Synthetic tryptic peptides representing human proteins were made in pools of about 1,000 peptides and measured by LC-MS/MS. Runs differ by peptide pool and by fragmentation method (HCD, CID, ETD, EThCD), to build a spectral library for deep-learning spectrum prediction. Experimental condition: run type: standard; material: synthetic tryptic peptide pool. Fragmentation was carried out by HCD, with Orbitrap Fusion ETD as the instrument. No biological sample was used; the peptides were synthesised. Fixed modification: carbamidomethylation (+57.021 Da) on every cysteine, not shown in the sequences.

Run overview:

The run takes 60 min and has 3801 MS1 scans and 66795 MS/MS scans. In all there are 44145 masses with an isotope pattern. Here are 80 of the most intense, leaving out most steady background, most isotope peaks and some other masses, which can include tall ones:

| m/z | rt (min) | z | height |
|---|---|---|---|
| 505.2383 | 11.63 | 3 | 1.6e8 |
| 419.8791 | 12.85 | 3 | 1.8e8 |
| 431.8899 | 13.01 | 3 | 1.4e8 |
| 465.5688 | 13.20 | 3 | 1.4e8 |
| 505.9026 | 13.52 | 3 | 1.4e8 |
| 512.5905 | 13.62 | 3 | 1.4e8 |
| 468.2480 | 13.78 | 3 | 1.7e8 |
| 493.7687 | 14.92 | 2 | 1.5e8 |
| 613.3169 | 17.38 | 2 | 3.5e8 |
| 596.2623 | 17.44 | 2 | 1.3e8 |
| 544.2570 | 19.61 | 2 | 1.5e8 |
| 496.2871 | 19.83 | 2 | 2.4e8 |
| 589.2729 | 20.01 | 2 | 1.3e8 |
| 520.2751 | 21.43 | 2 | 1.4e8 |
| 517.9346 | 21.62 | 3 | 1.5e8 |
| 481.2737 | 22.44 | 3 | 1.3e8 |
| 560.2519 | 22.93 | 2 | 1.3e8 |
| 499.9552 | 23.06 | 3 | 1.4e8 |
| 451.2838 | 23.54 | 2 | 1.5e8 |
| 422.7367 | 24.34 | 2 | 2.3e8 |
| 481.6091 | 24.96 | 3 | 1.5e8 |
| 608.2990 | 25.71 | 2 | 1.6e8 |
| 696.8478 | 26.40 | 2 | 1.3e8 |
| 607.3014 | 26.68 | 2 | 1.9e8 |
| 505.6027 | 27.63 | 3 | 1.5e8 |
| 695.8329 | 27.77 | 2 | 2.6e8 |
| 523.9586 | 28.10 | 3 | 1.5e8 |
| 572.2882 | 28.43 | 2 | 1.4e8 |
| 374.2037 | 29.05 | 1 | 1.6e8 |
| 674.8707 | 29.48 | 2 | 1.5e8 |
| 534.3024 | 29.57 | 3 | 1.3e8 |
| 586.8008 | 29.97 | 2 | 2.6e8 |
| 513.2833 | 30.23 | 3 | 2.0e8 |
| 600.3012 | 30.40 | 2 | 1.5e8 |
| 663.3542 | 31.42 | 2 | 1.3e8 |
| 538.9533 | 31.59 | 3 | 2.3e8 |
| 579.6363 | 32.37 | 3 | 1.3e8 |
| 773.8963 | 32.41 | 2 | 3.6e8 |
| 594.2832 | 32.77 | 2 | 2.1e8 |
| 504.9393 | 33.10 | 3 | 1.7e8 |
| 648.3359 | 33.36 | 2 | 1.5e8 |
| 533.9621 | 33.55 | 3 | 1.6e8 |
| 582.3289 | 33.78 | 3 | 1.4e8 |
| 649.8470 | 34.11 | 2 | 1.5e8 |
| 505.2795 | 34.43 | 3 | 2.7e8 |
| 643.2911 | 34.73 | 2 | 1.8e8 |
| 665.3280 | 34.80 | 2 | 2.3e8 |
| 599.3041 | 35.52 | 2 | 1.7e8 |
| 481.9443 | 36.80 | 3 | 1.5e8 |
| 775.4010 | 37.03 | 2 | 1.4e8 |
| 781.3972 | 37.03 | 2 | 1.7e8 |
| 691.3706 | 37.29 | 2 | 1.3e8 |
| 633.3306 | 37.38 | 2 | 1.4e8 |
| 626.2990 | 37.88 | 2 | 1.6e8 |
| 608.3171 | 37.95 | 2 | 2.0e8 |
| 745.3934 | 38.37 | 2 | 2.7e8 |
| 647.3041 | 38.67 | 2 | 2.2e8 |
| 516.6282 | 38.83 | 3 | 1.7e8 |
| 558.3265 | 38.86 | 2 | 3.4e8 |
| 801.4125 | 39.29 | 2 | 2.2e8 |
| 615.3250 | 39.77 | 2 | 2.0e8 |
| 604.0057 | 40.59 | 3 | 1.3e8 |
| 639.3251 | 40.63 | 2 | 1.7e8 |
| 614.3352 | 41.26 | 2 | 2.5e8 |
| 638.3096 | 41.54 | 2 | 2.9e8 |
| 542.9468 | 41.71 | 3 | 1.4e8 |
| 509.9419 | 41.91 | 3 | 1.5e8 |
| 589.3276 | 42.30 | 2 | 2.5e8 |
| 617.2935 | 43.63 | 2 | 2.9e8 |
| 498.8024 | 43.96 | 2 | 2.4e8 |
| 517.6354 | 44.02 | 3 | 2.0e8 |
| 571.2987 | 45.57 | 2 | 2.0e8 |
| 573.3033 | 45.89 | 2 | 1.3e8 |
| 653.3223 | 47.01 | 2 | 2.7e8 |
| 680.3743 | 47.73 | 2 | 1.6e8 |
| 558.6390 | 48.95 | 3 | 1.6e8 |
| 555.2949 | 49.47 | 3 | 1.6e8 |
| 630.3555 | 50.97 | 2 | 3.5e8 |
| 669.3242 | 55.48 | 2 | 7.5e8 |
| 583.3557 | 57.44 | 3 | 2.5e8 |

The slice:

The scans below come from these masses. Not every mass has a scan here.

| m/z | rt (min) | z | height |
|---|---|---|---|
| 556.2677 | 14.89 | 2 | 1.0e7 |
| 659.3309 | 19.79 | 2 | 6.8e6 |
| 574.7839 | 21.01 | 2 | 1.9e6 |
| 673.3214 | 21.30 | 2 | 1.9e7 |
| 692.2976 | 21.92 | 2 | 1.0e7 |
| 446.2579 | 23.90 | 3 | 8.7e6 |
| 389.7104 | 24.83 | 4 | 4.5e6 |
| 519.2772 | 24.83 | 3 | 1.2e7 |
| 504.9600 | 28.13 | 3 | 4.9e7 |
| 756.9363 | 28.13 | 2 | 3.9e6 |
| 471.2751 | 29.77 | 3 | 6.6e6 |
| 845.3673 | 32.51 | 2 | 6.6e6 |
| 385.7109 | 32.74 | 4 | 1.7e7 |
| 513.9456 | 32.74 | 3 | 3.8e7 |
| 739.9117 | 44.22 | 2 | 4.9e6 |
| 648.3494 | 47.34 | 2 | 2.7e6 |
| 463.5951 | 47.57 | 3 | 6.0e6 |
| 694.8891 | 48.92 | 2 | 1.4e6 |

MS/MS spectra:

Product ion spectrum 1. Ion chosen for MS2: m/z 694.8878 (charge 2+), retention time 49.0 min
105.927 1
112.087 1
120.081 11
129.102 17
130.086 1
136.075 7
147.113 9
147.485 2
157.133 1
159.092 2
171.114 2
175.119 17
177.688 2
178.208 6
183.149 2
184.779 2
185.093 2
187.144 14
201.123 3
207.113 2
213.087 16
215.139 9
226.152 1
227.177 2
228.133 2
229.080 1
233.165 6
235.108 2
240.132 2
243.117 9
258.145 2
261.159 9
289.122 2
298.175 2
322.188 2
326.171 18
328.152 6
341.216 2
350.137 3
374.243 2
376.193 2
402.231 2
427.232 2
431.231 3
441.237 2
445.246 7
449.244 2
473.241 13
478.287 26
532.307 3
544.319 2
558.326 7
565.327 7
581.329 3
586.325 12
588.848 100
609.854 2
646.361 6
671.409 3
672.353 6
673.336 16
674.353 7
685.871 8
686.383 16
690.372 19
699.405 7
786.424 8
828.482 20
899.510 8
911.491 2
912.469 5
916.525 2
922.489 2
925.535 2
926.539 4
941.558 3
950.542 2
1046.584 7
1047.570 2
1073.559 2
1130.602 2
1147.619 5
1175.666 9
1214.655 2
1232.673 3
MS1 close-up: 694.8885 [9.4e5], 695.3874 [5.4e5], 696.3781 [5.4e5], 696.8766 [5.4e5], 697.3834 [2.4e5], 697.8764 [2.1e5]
Possible identities:
1) PDLFLLPDRFR (confident)
Annotated peaks: 112.087 -> imm R-NH3; 120.081 -> imm F; 175.119 -> y1; 185.093 -> a2; 213.087 -> b2; 227.177 -> internal-LL; 233.165 -> internal-LF-CO; 261.159 -> internal-LF; 298.175 -> a3; 322.188 -> y2; 326.171 -> b3; 374.243 -> internal-LFL; 376.193 -> internal-DLF; 402.231 -> y6++; 445.246 -> a4; 473.241 -> b4; 478.287 -> y3; 532.307 -> y8++; 558.326 -> a5; 586.325 -> b5; 588.848 -> y9++; 646.361 -> y10++; 671.409 -> a6; 672.353 -> y5-H2O; 673.336 -> y5-NH3; 686.383 -> p-NH3++; 690.372 -> y5; 699.405 -> b6; 786.424 -> y6-NH3; 899.510 -> y7-NH3; 911.491 -> b8; 916.525 -> y7; 1046.584 -> y8-NH3; 1047.570 -> y8-NH3 13C; 1214.655 -> b10

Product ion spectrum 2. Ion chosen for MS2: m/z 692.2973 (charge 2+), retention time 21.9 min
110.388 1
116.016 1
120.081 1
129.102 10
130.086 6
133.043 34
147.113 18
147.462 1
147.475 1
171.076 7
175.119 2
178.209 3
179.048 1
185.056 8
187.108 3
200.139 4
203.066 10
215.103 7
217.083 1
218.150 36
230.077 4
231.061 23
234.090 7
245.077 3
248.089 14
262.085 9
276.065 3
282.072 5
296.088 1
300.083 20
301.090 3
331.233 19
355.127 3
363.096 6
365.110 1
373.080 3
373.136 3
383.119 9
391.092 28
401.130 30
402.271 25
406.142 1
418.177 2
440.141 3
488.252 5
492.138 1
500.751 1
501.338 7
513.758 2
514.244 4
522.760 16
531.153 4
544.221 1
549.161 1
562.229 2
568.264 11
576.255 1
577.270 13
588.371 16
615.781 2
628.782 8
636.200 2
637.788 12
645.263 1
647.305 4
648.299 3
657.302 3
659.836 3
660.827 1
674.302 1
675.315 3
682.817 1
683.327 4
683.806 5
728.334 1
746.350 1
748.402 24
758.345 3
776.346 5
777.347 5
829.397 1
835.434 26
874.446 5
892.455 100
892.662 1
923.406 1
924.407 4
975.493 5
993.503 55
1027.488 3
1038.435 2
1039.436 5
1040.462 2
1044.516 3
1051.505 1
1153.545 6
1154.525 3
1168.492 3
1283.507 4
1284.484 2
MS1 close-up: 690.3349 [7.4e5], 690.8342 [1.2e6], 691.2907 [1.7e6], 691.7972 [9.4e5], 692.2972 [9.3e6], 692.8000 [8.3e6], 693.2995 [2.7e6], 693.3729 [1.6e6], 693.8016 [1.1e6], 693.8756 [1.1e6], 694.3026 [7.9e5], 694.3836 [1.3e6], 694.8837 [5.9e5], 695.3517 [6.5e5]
Possible identities:
1) DDCTGSCSVALAK (confident)
Annotated peaks: 129.102 -> y1-H2O; 130.086 -> y1-NH3; 133.043 -> imm C(cam); 147.113 -> y1; 187.108 -> internal-SV; 200.139 -> y2-H2O; 203.066 -> a2; 218.150 -> y2; 231.061 -> b2; 234.090 -> internal-CT-CO; 262.085 -> internal-CT; 276.065 -> internal-DC; 331.233 -> y3; 363.096 -> a3; 373.080 -> b3-H2O; 391.092 -> b3; 402.271 -> y4; 406.142 -> internal-CTGS; 418.177 -> internal-CSVA; 488.252 -> y10-H2O++; 492.138 -> b4; 501.338 -> y5; 531.153 -> b5-H2O; 549.161 -> b5; 568.264 -> y11-H2O++; 577.270 -> y11++; 588.371 -> y6; 748.402 -> y7; 835.434 -> y8; 874.446 -> y9-H2O; 892.455 -> y9; 975.493 -> y10-H2O; 993.503 -> y10

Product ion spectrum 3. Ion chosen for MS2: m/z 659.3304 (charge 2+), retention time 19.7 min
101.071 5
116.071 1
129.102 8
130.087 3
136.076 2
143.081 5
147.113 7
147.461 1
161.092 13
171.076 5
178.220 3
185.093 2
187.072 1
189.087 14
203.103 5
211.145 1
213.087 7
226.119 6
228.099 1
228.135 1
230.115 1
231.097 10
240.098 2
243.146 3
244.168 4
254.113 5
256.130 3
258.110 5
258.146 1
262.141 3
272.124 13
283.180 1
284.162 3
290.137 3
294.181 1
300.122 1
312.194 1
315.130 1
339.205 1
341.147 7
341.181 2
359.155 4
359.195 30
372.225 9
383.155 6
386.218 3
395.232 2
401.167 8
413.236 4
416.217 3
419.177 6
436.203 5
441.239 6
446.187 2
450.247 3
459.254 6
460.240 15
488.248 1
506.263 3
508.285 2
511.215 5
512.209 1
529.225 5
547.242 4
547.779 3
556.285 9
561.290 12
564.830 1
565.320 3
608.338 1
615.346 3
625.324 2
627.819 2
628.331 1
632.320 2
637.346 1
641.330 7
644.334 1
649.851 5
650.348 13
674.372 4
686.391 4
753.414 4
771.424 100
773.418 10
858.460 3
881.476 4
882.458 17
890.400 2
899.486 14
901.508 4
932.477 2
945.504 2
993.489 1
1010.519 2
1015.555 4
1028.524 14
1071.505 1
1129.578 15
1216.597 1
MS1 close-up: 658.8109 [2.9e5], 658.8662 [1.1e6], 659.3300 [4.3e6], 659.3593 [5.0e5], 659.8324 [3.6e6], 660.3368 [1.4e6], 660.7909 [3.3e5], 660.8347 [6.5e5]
Possible identities:
1) TSTEQPLTTPDK (confident)
Annotated peaks: 101.071 -> imm Q; 129.102 -> y1-H2O; 130.087 -> y1-NH3; 147.113 -> y1; 161.092 -> a2; 171.076 -> b2-H2O; 185.093 -> internal-PD-CO; 189.087 -> b2; 203.103 -> internal-TT; 211.145 -> internal-PL; 213.087 -> internal-PD; 226.119 -> internal-QP; 230.115 -> internal-EQ-CO; 231.097 -> internal-TE; 240.098 -> internal-EQ-H2O; 258.110 -> internal-EQ; 262.141 -> y2; 272.124 -> b3-H2O; 290.137 -> b3; 294.181 -> internal-PLT-H2O; 312.194 -> internal-PLT; 339.205 -> internal-QPL; 341.147 -> internal-TEQ-H2O; 341.181 -> y3-H2O; 359.155 -> internal-TEQ; 359.195 -> y3; 386.218 -> y7++; 401.167 -> b4-H2O; 413.236 -> internal-PLTT; 419.177 -> b4; 441.239 -> y8-H2O++; 446.187 -> internal-STEQ; 450.247 -> y8++; 460.240 -> y4; 506.263 -> y9-NH3++; 529.225 -> b5-H2O; 547.242 -> b5; 556.285 -> y10-H2O++; 561.290 -> y5; 625.324 -> internal-PLTTPD; 674.372 -> y6; 753.414 -> y7-H2O; 771.424 -> y7; 881.476 -> y8-H2O; 882.458 -> y8-NH3; 899.486 -> y8; 1010.519 -> y9-H2O; 1028.524 -> y9; 1129.578 -> y10; 1216.597 -> y11

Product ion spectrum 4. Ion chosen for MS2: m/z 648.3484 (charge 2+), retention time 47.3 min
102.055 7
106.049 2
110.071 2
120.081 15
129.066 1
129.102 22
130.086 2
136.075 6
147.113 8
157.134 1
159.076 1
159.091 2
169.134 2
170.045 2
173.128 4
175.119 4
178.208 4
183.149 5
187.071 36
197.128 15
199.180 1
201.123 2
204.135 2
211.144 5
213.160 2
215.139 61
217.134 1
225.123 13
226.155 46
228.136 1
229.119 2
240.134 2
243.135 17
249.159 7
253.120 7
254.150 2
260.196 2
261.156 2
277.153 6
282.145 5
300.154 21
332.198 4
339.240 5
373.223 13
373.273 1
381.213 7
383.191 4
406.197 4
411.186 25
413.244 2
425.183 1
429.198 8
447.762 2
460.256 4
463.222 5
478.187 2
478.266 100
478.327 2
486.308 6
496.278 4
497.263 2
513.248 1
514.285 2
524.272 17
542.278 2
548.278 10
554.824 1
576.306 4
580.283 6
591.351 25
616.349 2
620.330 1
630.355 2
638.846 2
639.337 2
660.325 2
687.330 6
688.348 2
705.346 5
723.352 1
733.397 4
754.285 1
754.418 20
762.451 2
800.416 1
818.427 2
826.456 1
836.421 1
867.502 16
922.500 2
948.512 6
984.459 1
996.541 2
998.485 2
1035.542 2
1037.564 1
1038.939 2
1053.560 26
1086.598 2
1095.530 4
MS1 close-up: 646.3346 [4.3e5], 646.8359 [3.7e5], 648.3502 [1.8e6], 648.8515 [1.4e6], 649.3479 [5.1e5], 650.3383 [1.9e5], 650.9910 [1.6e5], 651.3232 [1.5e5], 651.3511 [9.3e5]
Possible identities:
1) EIGELYLPKFS (confident)
Annotated peaks: 102.055 -> a1; 106.049 -> y1; 120.081 -> imm F; 136.075 -> imm Y; 159.076 -> internal-GE-CO; 183.149 -> internal-LP-CO; 187.071 -> internal-GE; 211.144 -> internal-LP; 215.139 -> a2; 225.123 -> b2-H2O; 226.155 -> internal-PK; 243.135 -> b2; 249.159 -> internal-LY-CO; 253.120 -> y2; 277.153 -> internal-LY; 282.145 -> b3-H2O; 300.154 -> b3; 339.240 -> internal-LPK; 373.223 -> internal-PKF; 381.213 -> y3; 406.197 -> internal-ELY; 411.186 -> b4-H2O; 413.244 -> internal-IGEL; 429.198 -> b4; 460.256 -> y4-H2O; 463.222 -> internal-GELY; 478.266 -> y4; 486.308 -> internal-LPKF; 514.285 -> a5; 524.272 -> b5-H2O; 542.278 -> b5; 591.351 -> y5; 639.337 -> p-H2O++; 687.330 -> b6-H2O; 705.346 -> b6; 754.418 -> y6; 800.416 -> b7-H2O; 818.427 -> b7; 867.502 -> y7; 996.541 -> y8; 1035.542 -> y9-H2O; 1053.560 -> y9

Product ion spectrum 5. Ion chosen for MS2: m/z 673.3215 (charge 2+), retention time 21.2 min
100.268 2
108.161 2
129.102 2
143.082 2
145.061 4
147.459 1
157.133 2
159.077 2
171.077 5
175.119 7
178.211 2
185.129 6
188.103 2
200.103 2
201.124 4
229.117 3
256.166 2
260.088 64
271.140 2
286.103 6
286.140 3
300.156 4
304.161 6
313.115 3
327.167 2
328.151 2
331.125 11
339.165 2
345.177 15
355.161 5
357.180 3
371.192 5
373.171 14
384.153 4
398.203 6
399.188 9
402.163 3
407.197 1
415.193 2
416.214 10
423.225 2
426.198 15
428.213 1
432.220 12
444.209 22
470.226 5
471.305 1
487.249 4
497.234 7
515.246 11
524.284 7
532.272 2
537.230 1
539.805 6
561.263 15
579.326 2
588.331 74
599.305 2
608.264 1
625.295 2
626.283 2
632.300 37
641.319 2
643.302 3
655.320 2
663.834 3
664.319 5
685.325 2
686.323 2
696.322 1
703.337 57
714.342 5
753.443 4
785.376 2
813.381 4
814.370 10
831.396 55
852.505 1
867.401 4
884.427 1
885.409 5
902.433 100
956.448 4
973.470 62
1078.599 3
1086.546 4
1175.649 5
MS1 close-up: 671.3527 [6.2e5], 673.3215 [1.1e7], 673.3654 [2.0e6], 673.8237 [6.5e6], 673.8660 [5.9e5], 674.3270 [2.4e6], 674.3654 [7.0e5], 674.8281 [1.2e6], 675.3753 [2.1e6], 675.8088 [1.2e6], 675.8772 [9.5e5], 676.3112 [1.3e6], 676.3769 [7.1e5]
Possible identities:
1) SGDLAAQAAEQER (confident)
Annotated peaks: 143.082 -> internal-AA; 145.061 -> b2; 157.133 -> internal-LA-CO; 175.119 -> y1; 185.129 -> internal-LA; 200.103 -> internal-AQ; 201.124 -> internal-DL-CO; 229.117 -> internal-DL; 256.166 -> internal-LAA; 260.088 -> b3; 271.140 -> internal-AAQ; 286.140 -> internal-GDL; 300.156 -> internal-DLA; 304.161 -> y2; 345.177 -> a4; 355.161 -> b4-H2O; 357.180 -> internal-GDLA; 371.192 -> internal-DLAA; 373.171 -> b4; 407.197 -> y7-H2O++; 415.193 -> y3-NH3; 416.214 -> a5; 426.198 -> b5-H2O; 432.220 -> y3; 444.209 -> b5; 487.249 -> a6; 497.234 -> b6-H2O; 515.246 -> b6; 561.263 -> y4; 625.295 -> b7-H2O; 626.283 -> b7-NH3; 632.300 -> y5; 643.302 -> b7; 664.319 -> p-H2O++; 685.325 -> y6-H2O; 703.337 -> y6; 714.342 -> b8; 785.376 -> b9; 813.381 -> y7-H2O; 814.370 -> y7-NH3; 831.396 -> y7; 884.427 -> y8-H2O; 885.409 -> y8-NH3; 902.433 -> y8; 956.448 -> y9-NH3; 973.470 -> y9; 1086.546 -> y10

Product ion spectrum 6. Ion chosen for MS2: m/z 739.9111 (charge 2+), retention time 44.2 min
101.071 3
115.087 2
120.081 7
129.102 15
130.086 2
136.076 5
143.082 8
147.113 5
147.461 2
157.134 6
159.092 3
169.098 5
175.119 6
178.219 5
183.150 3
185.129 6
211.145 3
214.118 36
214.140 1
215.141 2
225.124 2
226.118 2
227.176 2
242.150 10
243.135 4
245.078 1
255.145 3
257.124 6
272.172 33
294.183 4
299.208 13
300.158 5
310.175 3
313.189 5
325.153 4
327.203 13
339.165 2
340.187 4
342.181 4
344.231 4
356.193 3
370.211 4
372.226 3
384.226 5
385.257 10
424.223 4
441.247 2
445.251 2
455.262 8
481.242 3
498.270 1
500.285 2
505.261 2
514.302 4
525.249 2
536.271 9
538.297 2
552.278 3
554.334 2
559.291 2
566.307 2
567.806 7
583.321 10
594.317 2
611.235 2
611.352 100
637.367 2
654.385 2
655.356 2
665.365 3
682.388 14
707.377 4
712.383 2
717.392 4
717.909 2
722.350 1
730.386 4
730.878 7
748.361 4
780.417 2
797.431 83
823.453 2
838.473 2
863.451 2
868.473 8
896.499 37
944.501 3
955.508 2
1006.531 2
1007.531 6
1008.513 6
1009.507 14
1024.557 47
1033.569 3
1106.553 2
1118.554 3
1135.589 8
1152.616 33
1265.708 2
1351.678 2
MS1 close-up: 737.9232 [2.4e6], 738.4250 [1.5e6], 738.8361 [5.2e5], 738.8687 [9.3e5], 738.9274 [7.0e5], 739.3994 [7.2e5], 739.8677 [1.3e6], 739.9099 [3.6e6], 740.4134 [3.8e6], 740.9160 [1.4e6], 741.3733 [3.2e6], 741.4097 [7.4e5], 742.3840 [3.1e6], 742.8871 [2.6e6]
Possible identities:
1) AAALQQVWPREIP (possible)
2) AAALQQVWRPEIP (unlikely)
Annotated peaks for the first candidate: 101.071 -> imm Q; 115.087 -> a2; 143.082 -> b2; 157.134 -> internal-AL-CO; 159.092 -> imm W; 185.129 -> internal-AL; 211.145 -> y2-H2O; 214.118 -> b3; 215.141 -> internal-EI-CO; 225.124 -> internal-EI-H2O; 242.150 -> internal-LQ; 243.135 -> internal-EI; 257.124 -> internal-QQ; 299.208 -> a4; 313.189 -> internal-ALQ; 327.203 -> b4; 340.187 -> y3-H2O; 356.193 -> internal-QQV; 370.211 -> internal-LQQ; 384.226 -> internal-AALQ; 441.247 -> internal-ALQQ; 455.262 -> b5; 514.302 -> y4; 567.806 -> y9-H2O++; 583.321 -> b6; 611.352 -> y5; 654.385 -> a7; 665.365 -> b7-NH3; 682.388 -> b7; 797.431 -> y6; 868.473 -> b8; 896.499 -> y7; 1007.531 -> y8-NH3; 1024.557 -> y8; 1135.589 -> y9-NH3; 1152.616 -> y9; 1265.708 -> y10

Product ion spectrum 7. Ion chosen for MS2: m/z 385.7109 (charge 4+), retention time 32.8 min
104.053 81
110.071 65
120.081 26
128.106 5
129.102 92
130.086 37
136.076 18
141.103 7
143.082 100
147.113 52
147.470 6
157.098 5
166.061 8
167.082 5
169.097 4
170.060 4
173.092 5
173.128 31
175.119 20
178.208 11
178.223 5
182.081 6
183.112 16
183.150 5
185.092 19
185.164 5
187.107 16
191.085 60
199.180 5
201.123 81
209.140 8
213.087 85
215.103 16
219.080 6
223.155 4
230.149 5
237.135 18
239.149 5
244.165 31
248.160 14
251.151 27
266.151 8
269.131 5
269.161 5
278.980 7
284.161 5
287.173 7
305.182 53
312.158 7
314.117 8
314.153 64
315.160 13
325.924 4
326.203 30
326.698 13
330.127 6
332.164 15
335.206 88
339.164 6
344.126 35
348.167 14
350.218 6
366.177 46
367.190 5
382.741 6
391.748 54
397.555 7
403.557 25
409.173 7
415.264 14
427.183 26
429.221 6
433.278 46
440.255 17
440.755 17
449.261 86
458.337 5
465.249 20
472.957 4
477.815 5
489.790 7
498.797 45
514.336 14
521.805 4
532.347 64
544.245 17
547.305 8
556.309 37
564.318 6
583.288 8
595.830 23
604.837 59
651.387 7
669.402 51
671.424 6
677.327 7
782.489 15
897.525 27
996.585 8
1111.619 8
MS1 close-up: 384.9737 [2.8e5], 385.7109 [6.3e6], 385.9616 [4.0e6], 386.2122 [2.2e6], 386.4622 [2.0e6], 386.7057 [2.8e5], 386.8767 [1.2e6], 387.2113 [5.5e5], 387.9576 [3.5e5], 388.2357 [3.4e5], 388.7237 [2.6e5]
Possible identities:
1) ISMPDVDLHVKGTK (confident)
Annotated peaks: 104.053 -> imm M; 110.071 -> imm H; 129.102 -> y1-H2O; 130.086 -> y1-NH3; 147.113 -> y1; 173.128 -> a2; 183.112 -> b2-H2O; 185.092 -> internal-PD-CO; 187.107 -> internal-DV-CO; 191.085 -> internal-SM-CO; 201.123 -> b2; 209.140 -> internal-HV-CO; 213.087 -> internal-PD; 215.103 -> internal-DV; 219.080 -> internal-SM; 223.155 -> internal-LH-CO; 230.149 -> y2-H2O; 237.135 -> internal-HV; 248.160 -> y2; 251.151 -> internal-LH; 287.173 -> y3-H2O; 305.182 -> y3; 312.158 -> internal-PDV; 314.153 -> b3-H2O; 315.160 -> b3-H2O 13C; 326.203 -> y6-H2O++; 330.127 -> internal-DVD; 332.164 -> b3; 335.206 -> y6++; 344.126 -> internal-MPD; 350.218 -> internal-LHV; 366.177 -> internal-DLH; 382.741 -> y7-H2O++; 391.748 -> y7++; 403.557 -> y11+++; 415.264 -> y4-H2O; 427.183 -> internal-PDVD; 429.221 -> b4; 433.278 -> y4; 440.255 -> y8-H2O++; 440.755 -> y8-H2O++ 13C; 449.261 -> y8++; 465.249 -> b13+++; 489.790 -> y9-H2O++; 498.797 -> y9++; 514.336 -> y5-H2O; 532.347 -> y5; 544.245 -> b5; 547.305 -> y10-H2O++; 556.309 -> y10++; 595.830 -> y11-H2O++; 604.837 -> y11++; 651.387 -> y6-H2O; 669.402 -> y6; 677.327 -> internal-PDVDLH; 782.489 -> y7; 897.525 -> y8; 996.585 -> y9; 1111.619 -> y10

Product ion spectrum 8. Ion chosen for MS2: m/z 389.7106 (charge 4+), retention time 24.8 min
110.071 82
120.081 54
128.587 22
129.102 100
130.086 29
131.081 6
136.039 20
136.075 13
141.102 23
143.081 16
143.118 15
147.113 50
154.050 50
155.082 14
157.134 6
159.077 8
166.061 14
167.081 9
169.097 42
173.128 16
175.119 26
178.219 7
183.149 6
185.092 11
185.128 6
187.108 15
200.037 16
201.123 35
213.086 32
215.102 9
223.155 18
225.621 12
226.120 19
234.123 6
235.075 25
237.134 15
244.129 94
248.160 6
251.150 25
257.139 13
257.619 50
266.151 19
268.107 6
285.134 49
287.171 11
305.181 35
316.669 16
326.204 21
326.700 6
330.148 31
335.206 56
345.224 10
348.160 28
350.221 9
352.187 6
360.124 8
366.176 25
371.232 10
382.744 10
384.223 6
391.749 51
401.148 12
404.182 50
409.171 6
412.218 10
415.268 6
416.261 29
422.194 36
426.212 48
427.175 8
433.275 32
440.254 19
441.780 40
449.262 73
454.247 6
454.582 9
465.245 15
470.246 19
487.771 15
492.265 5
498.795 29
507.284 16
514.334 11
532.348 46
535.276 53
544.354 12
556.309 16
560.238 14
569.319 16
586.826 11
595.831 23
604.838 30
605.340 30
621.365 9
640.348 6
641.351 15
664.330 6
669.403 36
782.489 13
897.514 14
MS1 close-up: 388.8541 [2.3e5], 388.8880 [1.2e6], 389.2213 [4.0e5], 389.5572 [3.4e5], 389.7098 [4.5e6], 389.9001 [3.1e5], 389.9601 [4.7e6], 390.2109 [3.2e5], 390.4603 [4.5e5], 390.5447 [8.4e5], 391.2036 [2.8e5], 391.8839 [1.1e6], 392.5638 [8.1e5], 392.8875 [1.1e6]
Against scan 7, this peptide measures about 16.00 Da heavier. Shared peaks include that scan's y6++, y7, y7++, y8, y8++, y9++, y10++ and y11++. Moved by the same mass: that scan's b3 to 348.160, b5 to 560.238.
Possible identities:
1) ISM(ox)PDVDLHVKGTK (confident)
Annotated peaks: 110.071 -> imm H; 129.102 -> y1-H2O; 130.086 -> y1-NH3; 147.113 -> y1; 173.128 -> a2; 201.123 -> b2; 248.160 -> y2; 287.171 -> y3-H2O; 305.181 -> y3; 326.204 -> y6-H2O++; 326.700 -> y6-H2O++ 13C; 330.148 -> b3-H2O; 335.206 -> y6++; 348.160 -> b3; 350.221 -> internal-LHV; 360.124 -> internal-M(ox)PD; 366.176 -> internal-DLH; 382.744 -> y7-H2O++; 391.749 -> y7++; 415.268 -> y4-H2O; 427.175 -> internal-PDVD; 433.275 -> y4; 440.254 -> y8-H2O++; 449.262 -> y8++; 465.245 -> internal-VDLH; 498.795 -> y9++; 514.334 -> y5-H2O; 532.348 -> y5; 556.309 -> y10++; 560.238 -> b5; 595.831 -> y11-H2O++; 604.838 -> y11++; 605.340 -> y11++ 13C; 669.403 -> y6; 782.489 -> y7; 897.514 -> y8

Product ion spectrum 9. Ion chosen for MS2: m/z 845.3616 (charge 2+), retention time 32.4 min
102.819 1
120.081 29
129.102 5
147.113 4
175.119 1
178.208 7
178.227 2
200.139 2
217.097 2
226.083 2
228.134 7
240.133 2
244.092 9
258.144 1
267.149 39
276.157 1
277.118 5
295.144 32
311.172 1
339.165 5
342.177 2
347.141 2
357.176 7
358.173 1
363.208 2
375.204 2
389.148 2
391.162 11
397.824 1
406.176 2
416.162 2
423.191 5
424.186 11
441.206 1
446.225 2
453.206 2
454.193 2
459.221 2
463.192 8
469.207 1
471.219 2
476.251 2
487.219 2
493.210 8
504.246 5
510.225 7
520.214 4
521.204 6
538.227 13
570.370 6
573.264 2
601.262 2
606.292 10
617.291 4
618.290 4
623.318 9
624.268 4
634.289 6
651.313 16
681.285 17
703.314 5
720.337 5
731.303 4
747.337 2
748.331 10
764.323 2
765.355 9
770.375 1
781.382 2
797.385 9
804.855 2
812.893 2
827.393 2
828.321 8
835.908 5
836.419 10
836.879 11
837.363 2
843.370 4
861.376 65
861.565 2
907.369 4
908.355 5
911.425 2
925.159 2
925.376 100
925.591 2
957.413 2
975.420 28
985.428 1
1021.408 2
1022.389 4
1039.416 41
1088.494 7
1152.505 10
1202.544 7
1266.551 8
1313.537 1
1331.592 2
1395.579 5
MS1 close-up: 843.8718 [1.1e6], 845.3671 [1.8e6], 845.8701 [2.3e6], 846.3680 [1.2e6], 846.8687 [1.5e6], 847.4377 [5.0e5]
Possible identities:
1) FFENLNPM(ox)GNSM(ox)EK (probable)
Annotated peaks: 120.081 -> imm F; 129.102 -> y1-H2O; 147.113 -> y1; 200.139 -> internal-NL-CO; 226.083 -> internal-EN-H2O; 228.134 -> internal-NL; 244.092 -> internal-EN; 258.144 -> y2-H2O; 267.149 -> a2; 276.157 -> y2; 277.118 -> internal-FE; 295.144 -> b2; 339.165 -> internal-ENL-H2O; 342.177 -> internal-NLN; 357.176 -> internal-ENL; 391.162 -> internal-FEN; 406.176 -> b3-H2O; 416.162 -> internal-NPM(ox)G; 423.191 -> y3; 424.186 -> b3; 446.225 -> y4-CH4SO; 454.193 -> y8-H2O++; 463.192 -> y8++; 471.219 -> internal-ENLN; 504.246 -> internal-FENL; 510.225 -> y4; 520.214 -> y9++; 521.204 -> b4-NH3; 538.227 -> b4; 617.291 -> y6-CH4SO; 623.318 -> a5; 624.268 -> y5; 634.289 -> b5-NH3; 651.313 -> b5; 681.285 -> y6; 747.337 -> b6-H2O; 748.331 -> b6-NH3; 764.323 -> y7-CH4SO; 765.355 -> b6; 828.321 -> y7; 861.376 -> y8-CH4SO; 907.369 -> y8-H2O; 908.355 -> y8-NH3; 925.376 -> y8; 975.420 -> y9-CH4SO; 1021.408 -> y9-H2O; 1022.389 -> y9-NH3; 1039.416 -> y9; 1088.494 -> y10-CH4SO; 1152.505 -> y10; 1202.544 -> y11-CH4SO; 1266.551 -> y11; 1331.592 -> y12-CH4SO; 1395.579 -> y12

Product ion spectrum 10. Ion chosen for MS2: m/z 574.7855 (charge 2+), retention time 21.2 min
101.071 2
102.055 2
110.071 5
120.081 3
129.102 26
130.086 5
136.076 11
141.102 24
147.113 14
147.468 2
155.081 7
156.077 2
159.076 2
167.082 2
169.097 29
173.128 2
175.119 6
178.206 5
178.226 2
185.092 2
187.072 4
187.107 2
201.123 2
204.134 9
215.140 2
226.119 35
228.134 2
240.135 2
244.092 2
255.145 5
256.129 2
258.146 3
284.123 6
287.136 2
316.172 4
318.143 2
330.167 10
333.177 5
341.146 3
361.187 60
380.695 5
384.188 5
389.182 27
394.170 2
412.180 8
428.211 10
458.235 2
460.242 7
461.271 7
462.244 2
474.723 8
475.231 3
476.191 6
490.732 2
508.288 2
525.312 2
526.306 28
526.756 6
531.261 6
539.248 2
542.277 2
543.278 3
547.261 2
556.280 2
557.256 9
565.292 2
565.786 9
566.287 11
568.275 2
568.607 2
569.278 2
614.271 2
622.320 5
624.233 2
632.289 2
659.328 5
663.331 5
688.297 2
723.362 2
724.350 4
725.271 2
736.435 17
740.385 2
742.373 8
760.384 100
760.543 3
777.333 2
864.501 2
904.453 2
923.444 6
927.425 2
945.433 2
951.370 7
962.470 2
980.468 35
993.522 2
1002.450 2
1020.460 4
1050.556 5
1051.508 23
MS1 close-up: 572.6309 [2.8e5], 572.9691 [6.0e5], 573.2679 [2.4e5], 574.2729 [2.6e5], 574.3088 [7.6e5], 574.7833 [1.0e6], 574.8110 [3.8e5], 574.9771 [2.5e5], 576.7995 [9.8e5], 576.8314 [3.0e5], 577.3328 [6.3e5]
Possible identities:
1) PAGYPSDKEGK (confident)
Annotated peaks: 102.055 -> imm E; 129.102 -> y1-H2O; 130.086 -> y1-NH3; 136.076 -> imm Y; 141.102 -> a2; 147.113 -> y1; 159.076 -> internal-EG-CO; 167.082 -> internal-PS-H2O; 169.097 -> b2; 185.092 -> internal-PS; 187.072 -> internal-EG; 187.107 -> y2-NH3; 204.134 -> y2; 226.119 -> b3; 240.135 -> internal-KE-H2O; 258.146 -> internal-KE; 318.143 -> internal-GYP; 333.177 -> y3; 361.187 -> a4; 380.695 -> y7++; 389.182 -> b4; 428.211 -> internal-PSDK; 461.271 -> y4; 557.256 -> internal-PSDKE; 614.271 -> internal-PSDKEG; 663.331 -> y6; 688.297 -> b7; 742.373 -> y7-H2O; 760.384 -> y7; 923.444 -> y8; 927.425 -> b9-H2O; 945.433 -> b9; 980.468 -> y9; 1002.450 -> b10; 1051.508 -> y10

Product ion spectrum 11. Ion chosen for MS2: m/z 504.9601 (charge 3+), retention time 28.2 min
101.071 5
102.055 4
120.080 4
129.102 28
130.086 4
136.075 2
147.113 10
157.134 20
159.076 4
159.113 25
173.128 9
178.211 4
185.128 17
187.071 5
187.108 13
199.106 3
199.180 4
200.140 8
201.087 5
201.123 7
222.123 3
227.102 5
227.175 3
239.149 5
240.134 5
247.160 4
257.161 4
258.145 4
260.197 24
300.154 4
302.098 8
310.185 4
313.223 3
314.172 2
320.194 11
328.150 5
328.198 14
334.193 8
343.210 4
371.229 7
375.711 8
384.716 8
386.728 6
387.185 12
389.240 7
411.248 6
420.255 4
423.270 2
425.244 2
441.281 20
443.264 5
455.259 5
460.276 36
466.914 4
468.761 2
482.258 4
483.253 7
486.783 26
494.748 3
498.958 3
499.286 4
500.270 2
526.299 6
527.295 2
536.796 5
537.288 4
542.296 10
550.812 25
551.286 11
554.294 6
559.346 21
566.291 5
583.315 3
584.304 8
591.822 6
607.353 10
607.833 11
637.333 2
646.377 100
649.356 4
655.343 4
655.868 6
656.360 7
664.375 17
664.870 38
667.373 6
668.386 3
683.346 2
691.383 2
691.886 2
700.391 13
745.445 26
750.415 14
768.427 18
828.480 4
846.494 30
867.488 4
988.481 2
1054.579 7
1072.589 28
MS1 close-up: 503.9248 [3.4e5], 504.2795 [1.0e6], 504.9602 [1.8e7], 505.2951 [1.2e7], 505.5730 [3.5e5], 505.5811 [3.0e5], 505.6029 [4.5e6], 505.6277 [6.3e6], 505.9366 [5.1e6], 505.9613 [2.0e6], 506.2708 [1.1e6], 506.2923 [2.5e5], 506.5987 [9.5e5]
Possible identities:
1) LAKQPETVSVAELK (confident)
Annotated peaks: 101.071 -> imm Q; 102.055 -> imm E; 129.102 -> y1-H2O; 130.086 -> y1-NH3; 147.113 -> y1; 157.134 -> a2; 159.113 -> internal-VS-CO; 173.128 -> internal-TV-CO; 185.128 -> b2; 187.108 -> internal-VS; 199.106 -> internal-PE-CO; 200.140 -> internal-AK; 201.087 -> internal-AE; 201.123 -> internal-TV; 227.102 -> internal-PE; 240.134 -> internal-SVA-H2O; 257.161 -> internal-KQ; 258.145 -> internal-SVA; 260.197 -> y2; 300.154 -> internal-VAE; 313.223 -> b3; 314.172 -> internal-AEL; 328.150 -> internal-PET; 328.198 -> internal-AKQ; 334.193 -> b6++; 371.229 -> y3-H2O; 375.711 -> b7-H2O++; 384.716 -> b7++; 387.185 -> internal-SVAE; 389.240 -> y3; 423.270 -> b4-H2O; 425.244 -> b8-H2O++; 441.281 -> b4; 460.276 -> y4; 468.761 -> b9-H2O++; 483.253 -> internal-KQPE; 498.958 -> p-H2O+++; 499.286 -> p-NH3+++; 527.295 -> b10++; 536.796 -> y10++; 559.346 -> y5; 591.822 -> y11-H2O++; 646.377 -> y6; 655.868 -> y12-H2O++; 656.360 -> y12-NH3++; 664.870 -> y12++; 667.373 -> b6; 668.386 -> b6 13C; 691.383 -> y13-H2O++; 691.886 -> y13-NH3++; 700.391 -> y13++; 745.445 -> y7; 750.415 -> b7-H2O; 768.427 -> b7; 828.480 -> y8-H2O; 846.494 -> y8; 867.488 -> b8; 1054.579 -> y10-H2O; 1072.589 -> y10

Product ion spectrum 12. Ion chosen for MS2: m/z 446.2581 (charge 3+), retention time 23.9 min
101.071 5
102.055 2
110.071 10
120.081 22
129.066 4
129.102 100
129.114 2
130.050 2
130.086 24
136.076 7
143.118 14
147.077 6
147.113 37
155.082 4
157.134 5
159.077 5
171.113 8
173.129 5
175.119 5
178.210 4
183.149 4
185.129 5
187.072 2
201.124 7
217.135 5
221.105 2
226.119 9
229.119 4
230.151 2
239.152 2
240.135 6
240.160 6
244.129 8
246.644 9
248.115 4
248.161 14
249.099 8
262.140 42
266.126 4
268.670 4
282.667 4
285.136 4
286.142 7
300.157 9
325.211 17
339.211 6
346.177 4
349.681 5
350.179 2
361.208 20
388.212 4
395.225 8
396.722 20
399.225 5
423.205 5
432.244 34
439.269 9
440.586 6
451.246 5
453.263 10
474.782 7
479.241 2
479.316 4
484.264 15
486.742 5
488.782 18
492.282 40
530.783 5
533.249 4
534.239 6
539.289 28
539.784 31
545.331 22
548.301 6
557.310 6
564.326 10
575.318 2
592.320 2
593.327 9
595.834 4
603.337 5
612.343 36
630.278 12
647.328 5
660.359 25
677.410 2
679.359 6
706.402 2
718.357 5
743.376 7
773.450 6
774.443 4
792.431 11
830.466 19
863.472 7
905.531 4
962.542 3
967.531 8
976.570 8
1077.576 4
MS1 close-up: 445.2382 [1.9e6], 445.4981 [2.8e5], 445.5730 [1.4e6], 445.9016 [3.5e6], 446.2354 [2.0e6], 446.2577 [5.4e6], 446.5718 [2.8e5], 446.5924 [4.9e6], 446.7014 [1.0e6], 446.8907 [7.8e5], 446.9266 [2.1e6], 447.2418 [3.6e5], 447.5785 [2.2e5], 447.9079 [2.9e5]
Possible identities:
1) LKQHGLDLAVDK (confident)
Annotated peaks: 101.071 -> imm Q; 110.071 -> imm H; 129.102 -> y1-H2O; 130.086 -> y1-NH3; 143.118 -> internal-GL-CO; 147.113 -> y1; 157.134 -> internal-LA-CO; 171.113 -> internal-GL; 185.129 -> internal-LA; 201.124 -> internal-LD-CO; 229.119 -> internal-LD; 244.129 -> y2-H2O; 262.140 -> y2; 266.126 -> internal-QH; 282.667 -> b5++; 286.142 -> internal-GLD; 300.157 -> internal-DLA; 339.211 -> b6++; 361.208 -> y3; 388.212 -> b7-NH3++; 396.722 -> b7++; 399.225 -> internal-GLDL; 423.205 -> internal-HGLD; 432.244 -> y4; 440.586 -> p-NH3+++; 451.246 -> internal-KQHG; 453.263 -> b8++; 484.264 -> y9++; 488.782 -> b9++; 539.289 -> y10-H2O++; 539.784 -> y10-NH3++; 545.331 -> y5; 548.301 -> y10++; 564.326 -> b5; 595.834 -> b11++; 603.337 -> y11-H2O++; 612.343 -> y11++; 660.359 -> y6; 677.410 -> b6; 773.450 -> y7; 774.443 -> y7 13C; 792.431 -> b7; 830.466 -> y8; 905.531 -> b8; 967.531 -> y9; 976.570 -> b9; 1077.576 -> y10-H2O

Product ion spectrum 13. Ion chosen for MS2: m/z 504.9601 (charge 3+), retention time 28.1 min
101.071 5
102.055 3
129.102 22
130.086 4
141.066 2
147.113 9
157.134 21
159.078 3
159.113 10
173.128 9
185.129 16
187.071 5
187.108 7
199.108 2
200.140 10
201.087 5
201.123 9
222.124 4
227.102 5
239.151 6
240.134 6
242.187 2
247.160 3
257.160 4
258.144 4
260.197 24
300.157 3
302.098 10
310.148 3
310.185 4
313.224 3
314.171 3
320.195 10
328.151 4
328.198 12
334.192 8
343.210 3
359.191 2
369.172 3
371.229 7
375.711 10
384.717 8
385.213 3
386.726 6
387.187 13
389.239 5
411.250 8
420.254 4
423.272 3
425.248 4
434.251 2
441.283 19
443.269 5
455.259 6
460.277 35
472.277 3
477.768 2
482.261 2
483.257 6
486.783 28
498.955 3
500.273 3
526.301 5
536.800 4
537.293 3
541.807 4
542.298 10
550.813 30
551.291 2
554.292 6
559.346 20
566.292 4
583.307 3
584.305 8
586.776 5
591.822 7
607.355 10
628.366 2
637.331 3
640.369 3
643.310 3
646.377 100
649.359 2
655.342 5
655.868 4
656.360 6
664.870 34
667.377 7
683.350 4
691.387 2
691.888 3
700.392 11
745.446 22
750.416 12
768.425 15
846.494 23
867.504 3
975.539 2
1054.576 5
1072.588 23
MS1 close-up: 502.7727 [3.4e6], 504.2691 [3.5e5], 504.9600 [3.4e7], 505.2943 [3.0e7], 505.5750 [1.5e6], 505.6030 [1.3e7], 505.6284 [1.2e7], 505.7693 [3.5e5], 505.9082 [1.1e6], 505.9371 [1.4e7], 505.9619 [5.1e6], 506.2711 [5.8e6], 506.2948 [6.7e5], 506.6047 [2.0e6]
Same precursor as scan 11 and at about the same time. Shared peaks include that scan's y5, y6, y7, y8, y10, y10++, y12++ and y13++.
Possible identities:
1) LAKQPETVSVAELK (confident)
Annotated peaks: 101.071 -> imm Q; 102.055 -> imm E; 129.102 -> y1-H2O; 130.086 -> y1-NH3; 147.113 -> y1; 157.134 -> a2; 159.113 -> internal-VS-CO; 173.128 -> internal-TV-CO; 185.129 -> b2; 187.108 -> internal-VS; 199.108 -> internal-PE-CO; 200.140 -> internal-AK; 201.087 -> internal-AE; 201.123 -> internal-TV; 227.102 -> internal-PE; 240.134 -> internal-SVA-H2O; 242.187 -> y2-H2O; 257.160 -> internal-KQ; 258.144 -> internal-SVA; 260.197 -> y2; 300.157 -> internal-VAE; 313.224 -> b3; 314.171 -> internal-AEL; 328.151 -> internal-PET; 328.198 -> internal-AKQ; 334.192 -> b6++; 371.229 -> y3-H2O; 375.711 -> b7-H2O++; 384.717 -> b7++; 385.213 -> b7++ 13C; 387.187 -> internal-SVAE; 389.239 -> y3; 423.272 -> b4-H2O; 425.248 -> b8-H2O++; 434.251 -> b8++; 441.283 -> b4; 460.277 -> y4; 477.768 -> b9++; 483.257 -> internal-KQPE; 498.955 -> p-H2O+++; 536.800 -> y10++; 537.293 -> y10++ 13C; 559.346 -> y5; 591.822 -> y11-H2O++; 628.366 -> y6-H2O; 646.377 -> y6; 655.868 -> y12-H2O++; 656.360 -> y12-NH3++; 664.870 -> y12++; 667.377 -> b6; 691.387 -> y13-H2O++; 691.888 -> y13-H2O++ 13C; 700.392 -> y13++; 745.446 -> y7; 750.416 -> b7-H2O; 768.425 -> b7; 846.494 -> y8; 975.539 -> y9; 1054.576 -> y10-H2O; 1072.588 -> y10

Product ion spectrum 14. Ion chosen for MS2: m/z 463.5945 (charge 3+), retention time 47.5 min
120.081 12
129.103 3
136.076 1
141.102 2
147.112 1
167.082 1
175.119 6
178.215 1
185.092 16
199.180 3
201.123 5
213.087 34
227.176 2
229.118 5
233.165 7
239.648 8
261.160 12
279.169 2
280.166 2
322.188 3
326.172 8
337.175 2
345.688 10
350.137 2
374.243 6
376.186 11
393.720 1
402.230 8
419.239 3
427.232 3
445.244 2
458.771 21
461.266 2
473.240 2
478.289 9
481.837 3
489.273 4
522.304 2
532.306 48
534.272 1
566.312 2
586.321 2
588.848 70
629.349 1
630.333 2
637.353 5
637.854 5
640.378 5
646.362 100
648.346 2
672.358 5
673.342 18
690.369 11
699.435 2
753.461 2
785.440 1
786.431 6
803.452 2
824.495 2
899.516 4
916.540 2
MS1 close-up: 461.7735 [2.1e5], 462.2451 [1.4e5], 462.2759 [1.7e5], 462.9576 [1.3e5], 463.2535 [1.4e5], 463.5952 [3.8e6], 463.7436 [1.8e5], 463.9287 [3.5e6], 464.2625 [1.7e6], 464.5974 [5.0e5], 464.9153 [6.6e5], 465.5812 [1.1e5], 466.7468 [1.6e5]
The same neutral mass as scan 1, at another charge. The peaks in common include that scan's y2, y3, y5, y6++, y7, y8++, y9++ and y10++.
Possible identities:
1) PDLFLLPDRFR (confident)
Annotated peaks: 120.081 -> imm F; 175.119 -> y1; 185.092 -> a2; 199.180 -> internal-LL-CO; 201.123 -> internal-DL-CO; 213.087 -> b2; 227.176 -> internal-LL; 229.118 -> internal-DL; 233.165 -> internal-LF-CO; 239.648 -> y3++; 261.160 -> internal-LF; 322.188 -> y2; 326.172 -> b3; 337.175 -> y5-NH3++; 345.688 -> y5++; 374.243 -> internal-LFL; 376.186 -> internal-DLF; 393.720 -> y6-NH3++; 402.230 -> y6++; 445.244 -> a4; 458.771 -> y7++; 461.266 -> y3-NH3; 473.240 -> b4; 478.289 -> y3; 489.273 -> internal-DLFL; 532.306 -> y8++; 586.321 -> b5; 588.848 -> y9++; 637.353 -> y10-H2O++; 637.854 -> y10-NH3++; 646.362 -> y10++; 672.358 -> y5-H2O; 673.342 -> y5-NH3; 690.369 -> y5; 785.440 -> y6-H2O; 786.431 -> y6-NH3; 803.452 -> y6; 899.516 -> y7-NH3; 916.540 -> y7

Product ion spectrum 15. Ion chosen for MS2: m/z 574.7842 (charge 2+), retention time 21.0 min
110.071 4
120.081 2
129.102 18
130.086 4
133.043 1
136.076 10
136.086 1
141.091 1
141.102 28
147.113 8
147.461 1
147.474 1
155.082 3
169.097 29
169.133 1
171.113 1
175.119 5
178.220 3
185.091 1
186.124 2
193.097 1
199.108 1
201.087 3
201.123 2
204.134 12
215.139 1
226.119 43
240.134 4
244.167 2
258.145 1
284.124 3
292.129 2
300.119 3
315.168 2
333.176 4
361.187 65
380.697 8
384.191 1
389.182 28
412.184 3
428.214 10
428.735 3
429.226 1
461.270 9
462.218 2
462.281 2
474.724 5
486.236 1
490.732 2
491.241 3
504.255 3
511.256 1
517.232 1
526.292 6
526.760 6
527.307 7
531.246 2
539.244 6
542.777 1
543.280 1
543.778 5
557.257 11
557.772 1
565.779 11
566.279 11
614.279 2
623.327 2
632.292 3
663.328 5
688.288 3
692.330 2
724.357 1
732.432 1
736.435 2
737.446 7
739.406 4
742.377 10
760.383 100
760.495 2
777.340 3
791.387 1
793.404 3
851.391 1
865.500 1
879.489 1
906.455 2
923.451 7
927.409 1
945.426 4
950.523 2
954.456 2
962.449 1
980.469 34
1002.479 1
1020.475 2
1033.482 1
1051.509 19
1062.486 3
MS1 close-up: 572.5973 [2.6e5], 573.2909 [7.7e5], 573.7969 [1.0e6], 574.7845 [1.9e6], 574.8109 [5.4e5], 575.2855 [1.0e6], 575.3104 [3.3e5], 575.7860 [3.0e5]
Same precursor as scan 10 and at about the same time. Recurring here: that scan's y3, y4, y6, y7, y7++, y8, y9 and y10.
Possible identities:
1) PAGYPSDKEGK (confident)
Annotated peaks: 129.102 -> y1-H2O; 130.086 -> y1-NH3; 136.076 -> imm Y; 141.102 -> a2; 147.113 -> y1; 169.097 -> b2; 185.091 -> internal-PS; 186.124 -> y2-H2O; 204.134 -> y2; 226.119 -> b3; 240.134 -> internal-KE-H2O; 258.145 -> internal-KE; 292.129 -> internal-AGY; 300.119 -> internal-PSD; 315.168 -> y3-H2O; 333.176 -> y3; 361.187 -> a4; 380.697 -> y7++; 389.182 -> b4; 428.214 -> internal-PSDK; 461.270 -> y4; 462.218 -> y8++; 462.281 -> y4 13C; 486.236 -> b5; 490.732 -> y9++; 557.257 -> internal-PSDKE; 565.779 -> p-H2O++; 566.279 -> p-NH3++; 614.279 -> internal-PSDKEG; 663.328 -> y6; 688.288 -> b7; 742.377 -> y7-H2O; 760.383 -> y7; 923.451 -> y8; 927.409 -> b9-H2O; 945.426 -> b9; 962.449 -> y9-H2O; 980.469 -> y9; 1033.482 -> y10-H2O; 1051.509 -> y10

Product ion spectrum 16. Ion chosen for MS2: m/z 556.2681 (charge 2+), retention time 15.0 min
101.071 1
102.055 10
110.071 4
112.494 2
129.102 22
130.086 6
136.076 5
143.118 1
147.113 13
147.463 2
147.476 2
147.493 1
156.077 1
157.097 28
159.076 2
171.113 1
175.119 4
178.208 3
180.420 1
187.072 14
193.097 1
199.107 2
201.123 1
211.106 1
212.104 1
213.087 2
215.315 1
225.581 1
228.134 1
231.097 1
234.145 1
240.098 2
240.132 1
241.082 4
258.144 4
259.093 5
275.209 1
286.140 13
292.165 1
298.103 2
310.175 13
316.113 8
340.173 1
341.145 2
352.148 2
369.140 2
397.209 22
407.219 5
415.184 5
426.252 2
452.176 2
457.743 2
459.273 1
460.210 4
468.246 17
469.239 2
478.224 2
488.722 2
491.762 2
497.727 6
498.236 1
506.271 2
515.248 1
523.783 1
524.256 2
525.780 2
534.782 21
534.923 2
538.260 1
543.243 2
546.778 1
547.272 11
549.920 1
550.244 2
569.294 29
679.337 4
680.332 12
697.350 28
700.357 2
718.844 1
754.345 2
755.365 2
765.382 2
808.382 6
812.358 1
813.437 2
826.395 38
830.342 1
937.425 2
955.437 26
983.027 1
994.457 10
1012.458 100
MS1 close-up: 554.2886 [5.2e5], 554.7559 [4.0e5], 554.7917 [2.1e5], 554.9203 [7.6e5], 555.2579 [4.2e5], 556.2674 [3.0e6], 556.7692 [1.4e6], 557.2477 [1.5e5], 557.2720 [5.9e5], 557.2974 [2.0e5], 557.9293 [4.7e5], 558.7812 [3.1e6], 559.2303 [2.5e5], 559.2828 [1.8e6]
Possible identities:
1) VGEEQTASYK (confident)
Annotated peaks: 101.071 -> imm Q; 102.055 -> imm E; 129.102 -> a2; 130.086 -> y1-NH3; 136.076 -> imm Y; 147.113 -> y1; 157.097 -> b2; 159.076 -> internal-AS; 187.072 -> internal-GE; 231.097 -> internal-EE-CO; 241.082 -> internal-EE-H2O; 258.144 -> a3; 259.093 -> internal-EE; 286.140 -> b3; 292.165 -> y2-H2O; 298.103 -> internal-GEE-H2O; 310.175 -> y2; 316.113 -> internal-GEE; 340.173 -> y6-H2O++; 397.209 -> y3; 415.184 -> b4; 468.246 -> y4; 478.224 -> y8++; 497.727 -> y9-H2O++; 498.236 -> y9-H2O++ 13C; 515.248 -> a5; 543.243 -> b5; 569.294 -> y5; 679.337 -> y6-H2O; 680.332 -> y6-NH3; 697.350 -> y6; 808.382 -> y7-H2O; 826.395 -> y7; 937.425 -> y8-H2O; 955.437 -> y8; 994.457 -> y9-H2O; 1012.458 -> y9

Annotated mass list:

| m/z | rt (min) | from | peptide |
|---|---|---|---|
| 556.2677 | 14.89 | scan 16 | VGEEQTASYK |
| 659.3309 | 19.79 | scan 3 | TSTEQPLTTPDK |
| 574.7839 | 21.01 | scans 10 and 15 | PAGYPSDKEGK |
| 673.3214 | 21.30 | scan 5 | SGDLAAQAAEQER |
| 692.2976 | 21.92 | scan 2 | DDCTGSCSVALAK |
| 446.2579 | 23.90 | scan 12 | LKQHGLDLAVDK |
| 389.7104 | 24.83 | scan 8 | ISM(ox)PDVDLHVKGTK |
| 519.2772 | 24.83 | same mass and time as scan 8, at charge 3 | ISM(ox)PDVDLHVKGTK |
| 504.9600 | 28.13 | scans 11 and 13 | LAKQPETVSVAELK |
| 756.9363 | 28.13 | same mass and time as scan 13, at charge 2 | LAKQPETVSVAELK |
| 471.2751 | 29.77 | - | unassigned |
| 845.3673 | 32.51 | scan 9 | FFENLNPM(ox)GNSM(ox)EK |
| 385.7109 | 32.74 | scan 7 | ISMPDVDLHVKGTK |
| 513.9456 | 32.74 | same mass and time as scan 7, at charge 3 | ISMPDVDLHVKGTK |
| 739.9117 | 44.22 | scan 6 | AAALQQVWPREIP (only a guess) |
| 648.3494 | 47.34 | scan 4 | EIGELYLPKFS |
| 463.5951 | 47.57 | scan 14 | PDLFLLPDRFR |
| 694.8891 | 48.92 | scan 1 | PDLFLLPDRFR |